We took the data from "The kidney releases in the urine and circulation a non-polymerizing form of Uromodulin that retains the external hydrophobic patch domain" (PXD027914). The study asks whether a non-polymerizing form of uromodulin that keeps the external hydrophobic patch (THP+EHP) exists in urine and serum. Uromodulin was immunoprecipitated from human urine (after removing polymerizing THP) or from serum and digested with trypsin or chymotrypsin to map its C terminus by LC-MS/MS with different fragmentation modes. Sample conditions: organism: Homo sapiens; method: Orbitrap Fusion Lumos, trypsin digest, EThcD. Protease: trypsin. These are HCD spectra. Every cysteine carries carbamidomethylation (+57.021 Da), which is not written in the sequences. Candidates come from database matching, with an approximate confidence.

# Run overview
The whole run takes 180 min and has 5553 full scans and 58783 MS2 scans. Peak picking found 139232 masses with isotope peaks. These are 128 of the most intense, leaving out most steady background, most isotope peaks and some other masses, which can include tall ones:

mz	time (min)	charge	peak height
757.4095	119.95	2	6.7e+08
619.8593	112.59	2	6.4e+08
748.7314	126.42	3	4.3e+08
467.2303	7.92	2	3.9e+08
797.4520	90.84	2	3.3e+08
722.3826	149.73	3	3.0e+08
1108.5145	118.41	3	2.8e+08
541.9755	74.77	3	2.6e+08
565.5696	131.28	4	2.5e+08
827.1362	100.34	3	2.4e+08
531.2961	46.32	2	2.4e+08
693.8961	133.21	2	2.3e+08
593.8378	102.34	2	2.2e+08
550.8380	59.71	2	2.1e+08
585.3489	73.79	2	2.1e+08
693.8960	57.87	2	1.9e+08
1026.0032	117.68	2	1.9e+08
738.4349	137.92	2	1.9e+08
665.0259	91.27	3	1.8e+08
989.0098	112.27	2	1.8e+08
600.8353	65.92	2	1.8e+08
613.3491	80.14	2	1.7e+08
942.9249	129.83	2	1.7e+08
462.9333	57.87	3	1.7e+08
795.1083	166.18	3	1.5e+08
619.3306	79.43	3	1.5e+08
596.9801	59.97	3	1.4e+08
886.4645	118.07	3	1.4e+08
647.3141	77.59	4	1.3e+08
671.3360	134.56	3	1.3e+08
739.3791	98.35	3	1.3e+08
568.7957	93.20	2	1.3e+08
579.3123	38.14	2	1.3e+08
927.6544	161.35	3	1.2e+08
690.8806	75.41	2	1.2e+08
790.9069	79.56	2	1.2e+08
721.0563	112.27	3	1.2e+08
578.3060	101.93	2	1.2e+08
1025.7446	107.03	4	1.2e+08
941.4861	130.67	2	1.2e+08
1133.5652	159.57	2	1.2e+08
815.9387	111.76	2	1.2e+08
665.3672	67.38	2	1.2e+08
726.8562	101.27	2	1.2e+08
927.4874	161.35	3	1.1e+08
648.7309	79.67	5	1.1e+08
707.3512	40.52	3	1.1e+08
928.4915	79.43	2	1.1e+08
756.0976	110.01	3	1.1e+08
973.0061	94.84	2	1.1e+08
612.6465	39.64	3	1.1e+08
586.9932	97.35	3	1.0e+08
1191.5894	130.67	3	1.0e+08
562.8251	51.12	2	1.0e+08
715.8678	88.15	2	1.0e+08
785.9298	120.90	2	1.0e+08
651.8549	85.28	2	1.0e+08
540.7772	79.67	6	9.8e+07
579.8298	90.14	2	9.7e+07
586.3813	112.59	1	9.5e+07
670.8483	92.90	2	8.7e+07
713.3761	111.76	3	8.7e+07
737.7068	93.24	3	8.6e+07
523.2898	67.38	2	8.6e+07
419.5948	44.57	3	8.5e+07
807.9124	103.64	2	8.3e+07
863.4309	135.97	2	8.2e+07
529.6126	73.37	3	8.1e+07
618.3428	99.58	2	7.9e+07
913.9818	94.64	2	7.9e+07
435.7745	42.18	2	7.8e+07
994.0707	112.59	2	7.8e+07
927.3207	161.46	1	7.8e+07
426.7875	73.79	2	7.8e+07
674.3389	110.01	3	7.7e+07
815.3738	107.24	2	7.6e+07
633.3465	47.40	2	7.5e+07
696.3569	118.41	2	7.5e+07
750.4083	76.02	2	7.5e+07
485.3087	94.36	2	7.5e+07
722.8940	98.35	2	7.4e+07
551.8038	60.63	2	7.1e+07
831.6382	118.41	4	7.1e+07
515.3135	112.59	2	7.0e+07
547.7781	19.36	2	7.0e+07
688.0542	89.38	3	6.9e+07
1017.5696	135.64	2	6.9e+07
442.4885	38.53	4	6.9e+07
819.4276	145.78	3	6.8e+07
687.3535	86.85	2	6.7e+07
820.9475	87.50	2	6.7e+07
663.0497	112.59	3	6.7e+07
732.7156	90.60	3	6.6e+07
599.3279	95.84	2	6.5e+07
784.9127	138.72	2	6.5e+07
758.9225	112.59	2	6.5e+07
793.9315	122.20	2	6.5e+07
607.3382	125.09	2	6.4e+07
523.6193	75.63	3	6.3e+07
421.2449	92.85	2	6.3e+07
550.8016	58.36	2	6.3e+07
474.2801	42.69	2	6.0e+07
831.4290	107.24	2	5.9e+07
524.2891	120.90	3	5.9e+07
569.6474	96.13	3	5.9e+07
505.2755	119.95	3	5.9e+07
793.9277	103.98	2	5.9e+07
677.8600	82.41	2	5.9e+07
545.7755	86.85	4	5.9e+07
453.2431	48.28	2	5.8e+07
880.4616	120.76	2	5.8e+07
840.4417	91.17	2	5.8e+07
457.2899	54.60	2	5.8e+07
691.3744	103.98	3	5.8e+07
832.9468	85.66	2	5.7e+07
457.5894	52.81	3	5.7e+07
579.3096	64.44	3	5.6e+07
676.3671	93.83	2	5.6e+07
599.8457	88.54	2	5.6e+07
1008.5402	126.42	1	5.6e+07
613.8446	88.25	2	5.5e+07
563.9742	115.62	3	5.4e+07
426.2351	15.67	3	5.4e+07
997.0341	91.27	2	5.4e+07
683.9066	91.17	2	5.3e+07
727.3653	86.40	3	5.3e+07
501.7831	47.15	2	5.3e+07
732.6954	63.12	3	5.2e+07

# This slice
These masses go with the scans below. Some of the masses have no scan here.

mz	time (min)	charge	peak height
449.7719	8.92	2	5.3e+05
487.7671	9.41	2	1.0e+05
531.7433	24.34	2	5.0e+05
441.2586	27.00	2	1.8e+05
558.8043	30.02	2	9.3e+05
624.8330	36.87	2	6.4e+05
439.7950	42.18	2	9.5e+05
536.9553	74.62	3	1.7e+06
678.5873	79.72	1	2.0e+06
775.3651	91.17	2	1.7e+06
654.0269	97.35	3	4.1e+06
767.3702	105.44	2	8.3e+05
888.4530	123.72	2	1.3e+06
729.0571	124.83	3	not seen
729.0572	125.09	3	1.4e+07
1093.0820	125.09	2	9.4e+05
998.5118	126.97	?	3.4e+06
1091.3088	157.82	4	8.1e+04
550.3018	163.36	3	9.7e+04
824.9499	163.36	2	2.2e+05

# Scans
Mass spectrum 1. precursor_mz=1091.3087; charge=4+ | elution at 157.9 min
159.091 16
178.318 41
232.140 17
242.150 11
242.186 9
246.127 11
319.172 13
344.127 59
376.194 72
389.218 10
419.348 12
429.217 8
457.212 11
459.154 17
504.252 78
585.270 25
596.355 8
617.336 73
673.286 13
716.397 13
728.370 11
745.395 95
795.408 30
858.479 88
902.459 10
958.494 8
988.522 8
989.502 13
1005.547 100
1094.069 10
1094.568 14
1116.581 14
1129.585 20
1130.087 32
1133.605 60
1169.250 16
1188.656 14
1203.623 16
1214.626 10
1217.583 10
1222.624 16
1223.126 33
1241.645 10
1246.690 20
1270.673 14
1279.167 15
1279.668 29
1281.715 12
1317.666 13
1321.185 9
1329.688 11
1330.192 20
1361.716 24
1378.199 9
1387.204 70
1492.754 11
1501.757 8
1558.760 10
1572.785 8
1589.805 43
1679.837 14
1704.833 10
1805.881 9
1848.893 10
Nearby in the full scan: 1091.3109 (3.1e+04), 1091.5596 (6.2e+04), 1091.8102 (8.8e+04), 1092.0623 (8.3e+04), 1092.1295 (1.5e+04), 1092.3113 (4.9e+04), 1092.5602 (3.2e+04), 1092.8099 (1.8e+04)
Candidate peptides:
1. VLKPYDDASTLNSQGSTAKPIAWLTDPMDLQFLQIQGSGR (secure, 99%)
Fragment assignments:
y_2 232.140
y_3 319.172
y_4 376.194
y_5 504.252
y_6 617.336
y_7 745.395
y_8 858.479
y_9 1005.547
y_10 1133.605
y_11 1246.690
y_12 1361.716
y_13 1492.754
y_15 1704.833
y_16 1805.881
b_6 716.397
b_8 902.459
b_9 989.502
b_11 1203.623
b_12 1317.666
b_18 1848.893
b_21^2 1094.069
b_22^2 1129.585
b_23^2 1222.624
b_24^2 1279.167
b_25^2 1329.688
b_26^2 1387.204
b_29^2 1558.760
y_7-NH3 728.370
y_9-NH3 988.522
y_10-NH3 1116.581
b_25-NH3^2 1321.185
b_26-H2O^2 1378.199
LQ internal 242.150
LK internal 242.186
DPM internal 344.127
KPY internal 389.218
PMDL internal 457.212
DPMD internal 459.154
PMDLQ internal 585.270
immonium W 159.091
b_21^2 13C 1094.568
b_22^2 13C 1130.087
b_23^2 13C 1223.126
b_24^2 13C 1279.668
b_25^2 13C 1330.192

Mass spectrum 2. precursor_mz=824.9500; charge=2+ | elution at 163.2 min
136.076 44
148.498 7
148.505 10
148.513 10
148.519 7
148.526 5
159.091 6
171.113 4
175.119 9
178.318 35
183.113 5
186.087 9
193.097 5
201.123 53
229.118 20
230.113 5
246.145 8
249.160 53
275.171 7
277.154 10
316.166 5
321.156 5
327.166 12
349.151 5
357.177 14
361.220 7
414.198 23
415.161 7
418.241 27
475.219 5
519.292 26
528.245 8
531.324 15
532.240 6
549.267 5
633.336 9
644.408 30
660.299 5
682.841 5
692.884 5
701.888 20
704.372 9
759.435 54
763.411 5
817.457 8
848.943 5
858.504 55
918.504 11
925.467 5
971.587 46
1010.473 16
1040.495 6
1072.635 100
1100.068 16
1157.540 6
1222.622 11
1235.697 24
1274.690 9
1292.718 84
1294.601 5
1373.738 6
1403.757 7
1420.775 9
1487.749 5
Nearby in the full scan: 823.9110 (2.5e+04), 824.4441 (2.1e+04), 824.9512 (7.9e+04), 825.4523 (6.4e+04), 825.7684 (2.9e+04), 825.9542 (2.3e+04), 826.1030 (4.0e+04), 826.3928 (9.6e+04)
Candidate peptides:
1. DIQGYTLVDLLGSVR (secure, 99%)
Fragment assignments:
y_1 175.119
y_3 361.220
y_4 418.241
y_5 531.324
y_6 644.408
y_7 759.435
y_8 858.504
y_9 971.587
y_10 1072.635
y_11 1235.697
y_12 1292.718
y_13 1420.775
b_2 229.118
b_3 357.177
b_4 414.198
y_13-NH3 1403.757
y_13-H2O^2 701.888
b_6-H2O 660.299
a_2 201.123
LG internal 171.113
QG internal 186.087
QGY internal 349.151
immonium Y 136.076

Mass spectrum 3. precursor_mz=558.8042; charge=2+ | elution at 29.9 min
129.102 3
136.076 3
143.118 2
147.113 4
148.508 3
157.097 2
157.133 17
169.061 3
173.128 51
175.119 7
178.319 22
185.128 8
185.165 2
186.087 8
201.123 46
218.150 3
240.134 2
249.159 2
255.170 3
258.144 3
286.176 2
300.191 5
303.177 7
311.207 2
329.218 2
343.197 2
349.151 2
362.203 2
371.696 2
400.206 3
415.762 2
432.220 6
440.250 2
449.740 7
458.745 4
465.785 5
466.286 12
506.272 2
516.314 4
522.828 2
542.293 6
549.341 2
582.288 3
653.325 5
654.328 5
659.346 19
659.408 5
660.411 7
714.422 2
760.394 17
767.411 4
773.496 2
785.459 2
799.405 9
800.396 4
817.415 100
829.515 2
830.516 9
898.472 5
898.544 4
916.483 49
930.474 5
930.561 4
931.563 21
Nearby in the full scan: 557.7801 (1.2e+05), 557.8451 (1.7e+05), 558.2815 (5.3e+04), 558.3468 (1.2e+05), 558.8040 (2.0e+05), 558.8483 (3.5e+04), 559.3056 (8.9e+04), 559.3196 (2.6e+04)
Candidate peptides:
1. SLVGTVQEQR (secure, 99%)
Fragment assignments:
y_1 175.119
y_2 303.177
y_3 432.220
y_5 659.346
y_6 760.394
y_7 817.415
y_8 916.483
y_8^2 458.745
b_2 201.123
b_3 300.191
y_6-H2O^2 371.696
y_7-H2O 799.405
y_7-NH3 800.396
y_7-H2O^2 400.206
y_8-H2O 898.472
y_8-H2O^2 449.740
b_5-H2O 440.250
a_2 173.128
VG-CO internal 129.102
VG internal 157.097
VGT-H2O internal 240.134
VGT internal 258.144
Likely also present: GQYIAGYSAGK/2 at m/z 557.78, with y_1 147.113, b_2 186.087, b_3 349.151, y_4 362.203, y_6 582.288, y_7 653.325

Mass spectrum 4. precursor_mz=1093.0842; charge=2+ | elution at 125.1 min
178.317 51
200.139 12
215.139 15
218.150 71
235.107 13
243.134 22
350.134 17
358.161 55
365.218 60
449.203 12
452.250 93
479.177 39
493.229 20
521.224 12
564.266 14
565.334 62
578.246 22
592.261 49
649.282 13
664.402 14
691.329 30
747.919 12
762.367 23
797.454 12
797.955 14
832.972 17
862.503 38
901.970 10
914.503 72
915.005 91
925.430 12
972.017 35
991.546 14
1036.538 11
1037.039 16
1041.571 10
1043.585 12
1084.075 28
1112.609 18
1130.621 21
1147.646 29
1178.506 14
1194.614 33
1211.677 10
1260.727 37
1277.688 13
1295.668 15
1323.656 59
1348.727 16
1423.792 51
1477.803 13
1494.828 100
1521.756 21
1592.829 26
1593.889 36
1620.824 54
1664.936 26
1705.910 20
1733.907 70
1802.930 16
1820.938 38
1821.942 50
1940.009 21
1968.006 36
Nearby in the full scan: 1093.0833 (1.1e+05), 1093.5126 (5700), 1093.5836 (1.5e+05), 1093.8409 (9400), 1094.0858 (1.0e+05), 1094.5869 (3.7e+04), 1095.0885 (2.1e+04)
Candidate peptides:
1. IEDYAVAYLREPTVLSFAK (secure, 99%)
Fragment assignments:
y_2 218.150
y_3 365.218
y_4 452.250
y_5 565.334
y_6 664.402
y_8 862.503
y_9 991.546
y_10 1147.646
y_11 1260.727
y_12 1423.792
y_13 1494.828
y_13^2 747.919
y_14 1593.889
y_14^2 797.454
y_15 1664.936
y_15^2 832.972
y_16^2 914.503
y_17^2 972.017
y_18^2 1036.538
b_2 243.134
b_3 358.161
b_4 521.224
b_5 592.261
b_6 691.329
b_7 762.367
b_8 925.430
b_10 1194.614
b_11 1323.656
b_13 1521.756
b_14 1620.824
b_15 1733.907
b_16 1820.938
b_17 1968.006
y_2-H2O 200.139
y_10-NH3 1130.621
y_13-NH3 1477.803
b_16-H2O 1802.930
b_16-H2O^2 901.970
a_2 215.139
a_4 493.229
a_5 564.266
a_11 1295.668
a_14 1592.829
a_15 1705.910
a_17 1940.009
p-H2O^2 1084.075
YA internal 235.107
DYA internal 350.134
DYAV internal 449.203
EDYA internal 479.177
y_14^2 13C 797.955
y_16^2 13C 915.005
y_18^2 13C 1037.039
b_16 13C 1821.942

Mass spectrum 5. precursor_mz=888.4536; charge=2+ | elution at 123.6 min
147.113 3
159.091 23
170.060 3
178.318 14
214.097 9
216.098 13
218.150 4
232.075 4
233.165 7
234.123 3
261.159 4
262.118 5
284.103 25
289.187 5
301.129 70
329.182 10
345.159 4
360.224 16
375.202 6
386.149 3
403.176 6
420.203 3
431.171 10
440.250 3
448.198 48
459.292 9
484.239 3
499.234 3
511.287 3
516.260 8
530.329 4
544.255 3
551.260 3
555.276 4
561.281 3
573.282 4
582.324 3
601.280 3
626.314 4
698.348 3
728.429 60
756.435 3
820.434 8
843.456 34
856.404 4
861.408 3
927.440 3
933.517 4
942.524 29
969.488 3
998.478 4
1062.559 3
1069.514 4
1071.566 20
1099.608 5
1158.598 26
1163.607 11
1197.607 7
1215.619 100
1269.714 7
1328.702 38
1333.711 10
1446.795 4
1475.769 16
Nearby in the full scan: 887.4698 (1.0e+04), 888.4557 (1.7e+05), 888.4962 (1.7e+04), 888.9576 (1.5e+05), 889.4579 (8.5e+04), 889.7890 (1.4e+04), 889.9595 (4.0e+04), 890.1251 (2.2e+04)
Candidate peptides:
1. WNFLGSEVDPTAVAAAK (secure, 99%)
Fragment assignments:
y_1 147.113
y_2 218.150
y_3 289.187
y_4 360.224
y_5 459.292
y_6 530.329
y_8 728.429
y_9 843.456
y_10 942.524
y_11 1071.566
y_12 1158.598
y_13 1215.619
y_14 1328.702
y_15 1475.769
b_2 301.129
b_3 448.198
b_4 561.281
y_13-H2O 1197.607
b_2-NH3 284.103
b_3-NH3 431.171
b_4-NH3 544.255
b_5-NH3 601.280
a_3 420.203
FL-CO internal 233.165
NF-CO internal 234.123
FL internal 261.159
NF internal 262.118
NFL internal 375.202
PTAVA internal 440.250
PTAVAA internal 511.287
immonium W 159.091

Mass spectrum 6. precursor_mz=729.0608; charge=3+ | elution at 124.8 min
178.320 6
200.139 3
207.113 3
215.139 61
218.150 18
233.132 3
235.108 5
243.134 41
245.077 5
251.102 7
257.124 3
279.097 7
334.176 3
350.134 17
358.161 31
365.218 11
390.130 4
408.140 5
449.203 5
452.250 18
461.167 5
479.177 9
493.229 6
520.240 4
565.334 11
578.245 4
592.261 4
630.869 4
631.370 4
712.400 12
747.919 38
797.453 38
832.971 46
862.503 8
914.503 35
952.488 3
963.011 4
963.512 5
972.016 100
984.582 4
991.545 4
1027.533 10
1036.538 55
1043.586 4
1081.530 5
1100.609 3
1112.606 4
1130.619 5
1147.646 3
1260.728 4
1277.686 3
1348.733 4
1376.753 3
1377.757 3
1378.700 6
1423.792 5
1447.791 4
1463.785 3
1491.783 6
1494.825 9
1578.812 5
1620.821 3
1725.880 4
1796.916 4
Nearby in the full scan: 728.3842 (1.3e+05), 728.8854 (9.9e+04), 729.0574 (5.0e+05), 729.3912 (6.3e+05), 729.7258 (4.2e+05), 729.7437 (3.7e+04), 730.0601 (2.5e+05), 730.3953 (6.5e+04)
Same neutral mass as scan 4, in a different charge state and at about the same time. Shared peaks include that scan's y_12, y_13, y_13^2, y_14^2, y_15^2, y_16^2, y_17^2 and y_18^2.
Candidate peptides:
1. IEDYAVAYLREPTVLSFAK (probable, 90%)
Fragment assignments:
y_2 218.150
y_3 365.218
y_4 452.250
y_5 565.334
y_8 862.503
y_9 991.545
y_10 1147.646
y_11 1260.728
y_11^2 630.869
y_12 1423.792
y_12^2 712.400
y_13 1494.825
y_13^2 747.919
y_14^2 797.453
y_15^2 832.971
y_16^2 914.503
y_17^2 972.016
y_18^2 1036.538
b_2 243.134
b_3 358.161
b_5 592.261
b_14 1620.821
y_2-H2O 200.139
y_10-NH3 1130.619
y_17-H2O^2 963.011
y_17-NH3^2 963.512
y_18-H2O^2 1027.533
a_2 215.139
YA-CO internal 207.113
YA internal 235.108
ED internal 245.077
DY-CO internal 251.102
DY internal 279.097
YAV internal 334.176
DYA internal 350.134
EDY-H2O internal 390.130
EDY internal 408.140
DYAV internal 449.203
EDYA internal 479.177
y_11^2 13C 631.370

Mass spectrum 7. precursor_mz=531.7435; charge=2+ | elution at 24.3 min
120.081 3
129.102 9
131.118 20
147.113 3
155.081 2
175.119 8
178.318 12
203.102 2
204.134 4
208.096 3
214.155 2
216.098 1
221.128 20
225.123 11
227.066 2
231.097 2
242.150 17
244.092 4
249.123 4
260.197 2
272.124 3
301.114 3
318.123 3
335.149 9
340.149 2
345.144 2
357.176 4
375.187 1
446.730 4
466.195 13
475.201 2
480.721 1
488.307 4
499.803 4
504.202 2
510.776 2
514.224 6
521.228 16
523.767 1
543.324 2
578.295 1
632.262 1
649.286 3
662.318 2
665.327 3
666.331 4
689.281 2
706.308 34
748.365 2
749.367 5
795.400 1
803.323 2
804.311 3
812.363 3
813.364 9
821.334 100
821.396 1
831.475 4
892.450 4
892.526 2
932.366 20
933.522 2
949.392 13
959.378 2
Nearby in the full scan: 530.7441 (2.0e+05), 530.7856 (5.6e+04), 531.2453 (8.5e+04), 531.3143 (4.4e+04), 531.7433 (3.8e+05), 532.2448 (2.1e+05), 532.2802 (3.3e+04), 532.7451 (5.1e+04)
Candidate peptides:
1. LQDGQWCR (secure, 99%)
Fragment assignments:
y_1 175.119
y_2 335.149
y_3 521.228
y_4 649.286
y_5 706.308
y_6 821.334
y_7 949.392
y_7^2 475.201
b_2 242.150
b_3 357.176
y_2-NH3 318.123
y_3-NH3 504.202
y_4-NH3 632.262
y_5-NH3 689.281
y_5-NH3^2 345.144
y_6-H2O 803.323
y_6-NH3 804.311
y_7-NH3 932.366
y_7-H2O^2 466.195
b_2-NH3 225.123
b_3-NH3 340.149
a_2 214.155
QD-CO internal 216.098
QD internal 244.092
QDG internal 301.114

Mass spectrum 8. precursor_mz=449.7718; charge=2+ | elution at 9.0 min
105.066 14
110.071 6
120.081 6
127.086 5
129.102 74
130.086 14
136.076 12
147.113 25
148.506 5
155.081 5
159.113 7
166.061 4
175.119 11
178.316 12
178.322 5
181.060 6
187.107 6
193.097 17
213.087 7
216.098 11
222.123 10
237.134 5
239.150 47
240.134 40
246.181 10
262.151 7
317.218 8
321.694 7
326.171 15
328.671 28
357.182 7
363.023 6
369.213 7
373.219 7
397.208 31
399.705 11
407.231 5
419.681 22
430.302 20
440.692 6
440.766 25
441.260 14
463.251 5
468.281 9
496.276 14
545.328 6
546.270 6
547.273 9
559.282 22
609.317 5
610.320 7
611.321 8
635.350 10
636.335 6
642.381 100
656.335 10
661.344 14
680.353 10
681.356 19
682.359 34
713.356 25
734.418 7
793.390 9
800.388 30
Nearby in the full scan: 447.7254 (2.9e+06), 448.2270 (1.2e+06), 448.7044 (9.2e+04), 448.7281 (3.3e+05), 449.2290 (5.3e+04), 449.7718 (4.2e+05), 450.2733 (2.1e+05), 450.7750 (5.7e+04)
Candidate peptides:
1. QKPDLAVK (secure, 99%)
Fragment assignments:
y_1 147.113
y_2 246.181
y_3 317.218
y_4 430.302
y_5 545.328
y_6 642.381
y_6^2 321.694
y_1-H2O 129.102
y_1-NH3 130.086
b_2-H2O 239.150
b_2-NH3 240.134
b_6-H2O 635.350
b_6-NH3 636.335
b_7-H2O 734.418
p-H2O^2 440.766
p-NH3^2 441.260
PDL internal 326.171
PDLA internal 397.208
PDLAV internal 496.276
Likely also present: VSGPGETPR/2 at m/z 450.23, with y_1 175.119, b_2 187.107, y_3 373.219, y_5 559.282, y_6 656.335, y_7 713.356, y_8 800.388

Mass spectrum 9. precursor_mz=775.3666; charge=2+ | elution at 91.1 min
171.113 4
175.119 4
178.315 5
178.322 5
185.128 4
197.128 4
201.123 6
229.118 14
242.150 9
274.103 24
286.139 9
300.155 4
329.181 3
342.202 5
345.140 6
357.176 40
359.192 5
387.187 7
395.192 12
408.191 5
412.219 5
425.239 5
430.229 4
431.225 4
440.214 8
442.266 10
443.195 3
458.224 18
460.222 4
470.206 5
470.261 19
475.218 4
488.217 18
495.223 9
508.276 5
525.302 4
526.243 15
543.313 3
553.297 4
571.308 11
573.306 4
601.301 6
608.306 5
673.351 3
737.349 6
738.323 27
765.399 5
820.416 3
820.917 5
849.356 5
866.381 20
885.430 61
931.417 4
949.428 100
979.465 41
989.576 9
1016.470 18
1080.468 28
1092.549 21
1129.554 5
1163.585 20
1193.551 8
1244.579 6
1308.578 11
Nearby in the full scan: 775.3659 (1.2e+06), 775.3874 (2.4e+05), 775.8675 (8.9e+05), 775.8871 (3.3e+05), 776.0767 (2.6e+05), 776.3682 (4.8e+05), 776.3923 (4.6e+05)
Candidate peptides:
1. GAIDLMPDELSGGM[Oxidation]K (probable, 90%)
2. GALDLMPDELSGGM[Oxidation]K (outside chance, 10%)
Leucine and isoleucine cannot be told apart here.
Fragment assignments (first sequence):
y_4 408.191
y_5 495.223
y_6 608.306
y_7 737.349
y_9 949.428
y_9^2 475.218
y_10 1080.468
y_11 1193.551
y_12 1308.578
b_3 242.150
b_4 357.176
b_5 470.261
b_6 601.301
y_5-CH4SO 431.225
y_7-CH4SO 673.351
y_9-CH4SO 885.430
y_9-H2O 931.417
y_10-CH4SO 1016.470
y_11-CH4SO 1129.554
y_12-CH4SO 1244.579
a_4 329.181
a_5 442.266
a_6 573.306
AID internal 300.155
IDL internal 342.202
ELSG internal 387.187

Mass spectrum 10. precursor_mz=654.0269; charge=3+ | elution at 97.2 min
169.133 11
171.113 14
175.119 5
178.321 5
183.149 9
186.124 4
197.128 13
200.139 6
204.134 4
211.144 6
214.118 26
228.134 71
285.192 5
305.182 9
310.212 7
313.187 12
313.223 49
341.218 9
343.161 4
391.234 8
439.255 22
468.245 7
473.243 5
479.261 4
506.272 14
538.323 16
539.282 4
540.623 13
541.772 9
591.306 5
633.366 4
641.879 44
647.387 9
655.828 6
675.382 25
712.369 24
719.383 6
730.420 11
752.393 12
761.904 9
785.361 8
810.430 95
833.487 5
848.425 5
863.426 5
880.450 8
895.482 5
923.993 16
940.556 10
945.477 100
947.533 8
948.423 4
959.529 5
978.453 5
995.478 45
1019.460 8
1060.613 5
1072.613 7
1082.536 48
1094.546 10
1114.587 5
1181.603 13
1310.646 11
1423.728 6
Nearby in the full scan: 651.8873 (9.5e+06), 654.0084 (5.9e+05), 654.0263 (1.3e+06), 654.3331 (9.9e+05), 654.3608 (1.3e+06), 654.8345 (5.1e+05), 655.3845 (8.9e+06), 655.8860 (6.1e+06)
Candidate peptides:
1. IGGLPVIEVHPENVPAYR (secure, 99%)
Fragment assignments:
y_1 175.119
y_4 506.272
y_6 719.383
y_7 848.425
y_8 945.477
y_8^2 473.243
y_9 1082.536
y_9^2 541.772
y_10 1181.603
y_10^2 591.306
y_11 1310.646
y_11^2 655.828
y_12 1423.728
y_12^2 712.369
y_13^2 761.904
y_14^2 810.430
y_16^2 895.482
y_17^2 923.993
b_2 171.113
b_3 228.134
b_4 341.218
a_3 200.139
a_4 313.223
PV-CO internal 169.133
LP-CO internal 183.149
NV-CO internal 186.124
PV internal 197.128
LP internal 211.144
NV internal 214.118
LPV internal 310.212
ENV internal 343.161
PVIE internal 439.255
IEVH internal 479.261
PVIEV internal 538.323
PVIEVH internal 675.382

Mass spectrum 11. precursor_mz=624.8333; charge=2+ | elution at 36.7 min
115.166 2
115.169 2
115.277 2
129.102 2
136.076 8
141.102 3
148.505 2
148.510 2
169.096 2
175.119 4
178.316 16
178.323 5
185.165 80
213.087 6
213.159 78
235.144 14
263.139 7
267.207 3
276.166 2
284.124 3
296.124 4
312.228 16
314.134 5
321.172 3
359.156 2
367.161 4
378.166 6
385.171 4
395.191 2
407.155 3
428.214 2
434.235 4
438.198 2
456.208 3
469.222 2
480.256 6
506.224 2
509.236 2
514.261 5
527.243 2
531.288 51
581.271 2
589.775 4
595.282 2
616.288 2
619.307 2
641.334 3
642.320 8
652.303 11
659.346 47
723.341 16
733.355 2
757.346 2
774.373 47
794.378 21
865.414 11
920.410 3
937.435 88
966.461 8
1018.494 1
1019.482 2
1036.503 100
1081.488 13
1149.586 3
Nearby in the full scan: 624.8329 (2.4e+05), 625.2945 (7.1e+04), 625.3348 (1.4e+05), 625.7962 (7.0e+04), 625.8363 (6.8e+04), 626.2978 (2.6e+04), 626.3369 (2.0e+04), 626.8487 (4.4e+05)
Candidate peptides:
1. VIVYDQPGTTR (secure, 99%)
Fragment assignments:
y_1 175.119
y_2 276.166
y_4 434.235
y_5 531.288
y_6 659.346
y_7 774.373
y_8 937.435
y_8^2 469.222
y_9 1036.503
y_10 1149.586
b_2 213.159
b_3 312.228
y_5-NH3 514.261
y_6-H2O 641.334
y_6-NH3 642.320
y_6-H2O^2 321.172
y_7-NH3 757.346
y_8-NH3 920.410
y_9-H2O 1018.494
y_9-NH3 1019.482
a_2 185.165
VY-CO internal 235.144
VY internal 263.139
VYD internal 378.166
YDQ internal 407.155
VYDQ internal 506.224
immonium Y 136.076

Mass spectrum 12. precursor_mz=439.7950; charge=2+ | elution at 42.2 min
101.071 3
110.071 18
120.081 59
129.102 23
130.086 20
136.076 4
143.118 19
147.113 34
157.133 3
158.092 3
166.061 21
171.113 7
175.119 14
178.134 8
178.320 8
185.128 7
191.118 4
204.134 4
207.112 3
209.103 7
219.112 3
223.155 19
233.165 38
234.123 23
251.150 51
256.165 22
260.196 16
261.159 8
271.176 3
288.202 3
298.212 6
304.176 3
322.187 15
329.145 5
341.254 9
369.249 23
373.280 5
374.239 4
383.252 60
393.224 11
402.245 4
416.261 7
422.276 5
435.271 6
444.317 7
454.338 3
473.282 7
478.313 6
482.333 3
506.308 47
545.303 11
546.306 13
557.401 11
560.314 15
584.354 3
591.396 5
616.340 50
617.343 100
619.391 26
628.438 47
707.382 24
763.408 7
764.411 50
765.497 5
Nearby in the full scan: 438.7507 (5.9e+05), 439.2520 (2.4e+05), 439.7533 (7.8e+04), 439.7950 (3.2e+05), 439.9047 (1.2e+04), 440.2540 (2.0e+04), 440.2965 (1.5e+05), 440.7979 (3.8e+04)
Candidate peptides:
1. LHALALIK (probable, 95%)
Fragment assignments:
y_1 147.113
y_2 260.196
y_3 373.280
y_4 444.317
y_5 557.401
y_6 628.438
y_7 765.497
y_7^2 383.252
b_2 251.150
b_3 322.187
b_4 435.271
b_5 506.308
b_6 619.391
y_1-H2O 129.102
y_1-NH3 130.086
b_3-H2O 304.176
a_2 223.155
a_5 478.313
a_6 591.396
ALA internal 256.165
LAL internal 298.212
ALAL internal 369.249
HALA internal 393.224
immonium H 110.071

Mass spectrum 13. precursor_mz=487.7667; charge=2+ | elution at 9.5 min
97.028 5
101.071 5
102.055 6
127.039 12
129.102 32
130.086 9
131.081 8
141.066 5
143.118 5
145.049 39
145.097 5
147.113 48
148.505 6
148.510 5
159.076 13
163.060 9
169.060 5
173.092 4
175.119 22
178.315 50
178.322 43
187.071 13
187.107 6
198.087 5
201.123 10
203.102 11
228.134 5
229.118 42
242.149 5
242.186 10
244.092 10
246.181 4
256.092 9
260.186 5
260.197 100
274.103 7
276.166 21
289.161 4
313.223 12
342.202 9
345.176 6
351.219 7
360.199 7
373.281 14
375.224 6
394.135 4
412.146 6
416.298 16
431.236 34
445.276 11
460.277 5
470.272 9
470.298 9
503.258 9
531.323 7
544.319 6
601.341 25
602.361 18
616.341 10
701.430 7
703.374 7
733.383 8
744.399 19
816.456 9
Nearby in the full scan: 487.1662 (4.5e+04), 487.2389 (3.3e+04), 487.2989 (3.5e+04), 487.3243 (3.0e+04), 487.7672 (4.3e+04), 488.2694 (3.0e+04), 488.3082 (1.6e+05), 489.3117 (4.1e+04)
Candidate peptides:
1. ASDVADLRK (secure, 99%)
Fragment assignments:
y_1 147.113
y_3 416.298
y_4 531.323
y_5 602.361
y_6 701.430
y_6^2 351.219
y_7 816.456
b_2 159.076
b_3 274.103
y_1-H2O 129.102
y_1-NH3 130.086
b_2-H2O 141.066
b_3-H2O 256.092
a_2 131.081

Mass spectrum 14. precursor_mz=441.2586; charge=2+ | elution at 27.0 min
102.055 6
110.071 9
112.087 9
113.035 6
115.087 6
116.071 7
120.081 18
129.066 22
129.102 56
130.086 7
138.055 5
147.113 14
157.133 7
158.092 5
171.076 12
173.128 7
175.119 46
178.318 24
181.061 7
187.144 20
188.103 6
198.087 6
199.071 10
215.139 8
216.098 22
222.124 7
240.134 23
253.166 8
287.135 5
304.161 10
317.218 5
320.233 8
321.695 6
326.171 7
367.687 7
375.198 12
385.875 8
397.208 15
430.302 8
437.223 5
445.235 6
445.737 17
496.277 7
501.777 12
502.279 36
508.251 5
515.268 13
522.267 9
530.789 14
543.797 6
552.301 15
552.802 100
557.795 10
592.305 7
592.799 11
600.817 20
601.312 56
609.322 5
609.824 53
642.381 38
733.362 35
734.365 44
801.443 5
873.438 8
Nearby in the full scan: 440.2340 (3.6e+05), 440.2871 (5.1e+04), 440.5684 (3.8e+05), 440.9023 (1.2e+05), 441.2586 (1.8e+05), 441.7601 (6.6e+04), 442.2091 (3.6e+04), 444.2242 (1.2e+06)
Against scan 8, the neutral mass is about 17.03 Da lighter. Recurring here: scan 8's y_1, y_3, y_4, y_6 and y_6^2.
Candidate peptides:
1. [Gln->pyro-Glu]-QKPDLAVK (probable, 90%)
Fragment assignments:
y_1 147.113
y_3 317.218
y_4 430.302
y_6 642.381
y_6^2 321.695
b_2 240.134
y_1-H2O 129.102
y_1-NH3 130.086
b_2-H2O 222.124

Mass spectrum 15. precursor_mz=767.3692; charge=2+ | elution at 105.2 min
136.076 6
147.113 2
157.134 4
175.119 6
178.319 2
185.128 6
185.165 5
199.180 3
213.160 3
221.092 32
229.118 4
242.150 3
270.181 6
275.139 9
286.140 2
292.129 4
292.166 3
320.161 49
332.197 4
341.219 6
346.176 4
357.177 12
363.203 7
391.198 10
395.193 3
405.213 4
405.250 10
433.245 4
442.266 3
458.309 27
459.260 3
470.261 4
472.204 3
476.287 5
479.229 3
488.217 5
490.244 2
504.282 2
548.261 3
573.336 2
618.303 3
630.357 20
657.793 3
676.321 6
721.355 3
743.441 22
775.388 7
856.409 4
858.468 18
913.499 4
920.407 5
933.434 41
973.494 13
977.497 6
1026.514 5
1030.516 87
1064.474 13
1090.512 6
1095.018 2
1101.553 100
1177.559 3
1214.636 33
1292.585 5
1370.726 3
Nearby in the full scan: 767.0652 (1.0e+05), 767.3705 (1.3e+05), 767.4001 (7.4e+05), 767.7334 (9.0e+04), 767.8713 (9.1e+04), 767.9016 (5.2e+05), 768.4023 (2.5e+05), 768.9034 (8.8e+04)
Compared with scan 9, the neutral mass is about 15.99 Da lighter. Shared peaks include that scan's b_3, b_4 and b_5. Moved by the same mass: that scan's y_5 to 479.229, y_7 to 721.355, y_9 to 933.434, y_10 to 1064.474, y_11 to 1177.559.
Candidate peptides:
1. GAIDLMPDELSGGMK (favoured, 80%)
2. GALDLMPDELSGGMK (outside chance, 10%)
Leucine and isoleucine cannot be told apart here.
Fragment assignments (first sequence):
y_1 147.113
y_5 479.229
y_7 721.355
y_9 933.434
y_10 1064.474
y_11 1177.559
y_12 1292.585
b_3 242.150
b_4 357.177
b_5 470.261
a_5 442.266
Likely also present: YGVIAGDDIGDGLIR/2 at m/z 767.40, with y_1 175.119, b_2 221.092, b_3 320.161, b_4 433.245, y_4 458.309, b_5 504.282, y_5 573.336, y_6 630.357, y_7 743.441, y_8 858.468, y_9 973.494, y_10 1030.516, y_11 1101.553, y_12 1214.636, y_14 1370.726

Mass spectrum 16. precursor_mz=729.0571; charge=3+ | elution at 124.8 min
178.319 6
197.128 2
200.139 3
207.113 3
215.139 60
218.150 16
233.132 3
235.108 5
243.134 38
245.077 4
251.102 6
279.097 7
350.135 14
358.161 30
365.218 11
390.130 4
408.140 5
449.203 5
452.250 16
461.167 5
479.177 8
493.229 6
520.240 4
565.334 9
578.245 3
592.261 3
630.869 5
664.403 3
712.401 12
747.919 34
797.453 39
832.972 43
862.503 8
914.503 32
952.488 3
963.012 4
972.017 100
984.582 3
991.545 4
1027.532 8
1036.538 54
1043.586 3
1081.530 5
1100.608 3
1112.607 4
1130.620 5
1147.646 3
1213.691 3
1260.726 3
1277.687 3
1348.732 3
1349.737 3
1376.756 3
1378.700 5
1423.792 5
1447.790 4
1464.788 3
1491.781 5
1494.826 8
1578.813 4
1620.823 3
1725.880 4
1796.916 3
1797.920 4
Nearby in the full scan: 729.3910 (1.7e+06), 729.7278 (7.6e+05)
Same neutral mass as scan 4, at another charge and at about the same time. The peaks in common include scan 4's y_12, y_13, y_13^2, y_14^2, y_15^2, y_16^2, y_17^2 and y_18^2.
Candidate peptides:
1. IEDYAVAYLREPTVLSFAK (secure, 99%)
Fragment assignments:
y_2 218.150
y_3 365.218
y_4 452.250
y_5 565.334
y_6 664.403
y_8 862.503
y_9 991.545
y_10 1147.646
y_11 1260.726
y_11^2 630.869
y_12 1423.792
y_12^2 712.401
y_13 1494.826
y_13^2 747.919
y_14^2 797.453
y_15^2 832.972
y_16^2 914.503
y_17^2 972.017
y_18^2 1036.538
b_2 243.134
b_3 358.161
b_5 592.261
b_14 1620.823
y_2-H2O 200.139
y_10-NH3 1130.620
y_17-H2O^2 963.012
y_18-H2O^2 1027.532
a_2 215.139
YA-CO internal 207.113
YA internal 235.108
ED internal 245.077
DY-CO internal 251.102
DY internal 279.097
DYA internal 350.135
EDY-H2O internal 390.130
EDY internal 408.140
DYAV internal 449.203
EDYA internal 479.177

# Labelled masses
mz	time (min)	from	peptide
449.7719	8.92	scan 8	QKPDLAVK
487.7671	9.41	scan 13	ASDVADLRK
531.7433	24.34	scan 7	LQDGQWCR
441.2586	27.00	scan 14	[Gln->pyro-Glu]-QKPDLAVK
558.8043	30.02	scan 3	SLVGTVQEQR
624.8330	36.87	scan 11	VIVYDQPGTTR
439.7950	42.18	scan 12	LHALALIK
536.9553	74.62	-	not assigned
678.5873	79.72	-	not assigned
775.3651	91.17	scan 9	GAIDLMPDELSGGM[Oxidation]K
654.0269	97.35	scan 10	IGGLPVIEVHPENVPAYR
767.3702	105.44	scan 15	GAIDLMPDELSGGMK (I or L uncertain)
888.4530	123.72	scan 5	WNFLGSEVDPTAVAAAK
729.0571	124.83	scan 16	IEDYAVAYLREPTVLSFAK
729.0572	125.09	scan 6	IEDYAVAYLREPTVLSFAK
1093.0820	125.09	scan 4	IEDYAVAYLREPTVLSFAK
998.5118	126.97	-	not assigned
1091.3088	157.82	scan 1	VLKPYDDASTLNSQGSTAKPIAWLTDPMDLQFLQIQGSGR
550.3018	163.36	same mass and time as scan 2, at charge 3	DIQGYTLVDLLGSVR
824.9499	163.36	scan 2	DIQGYTLVDLLGSVR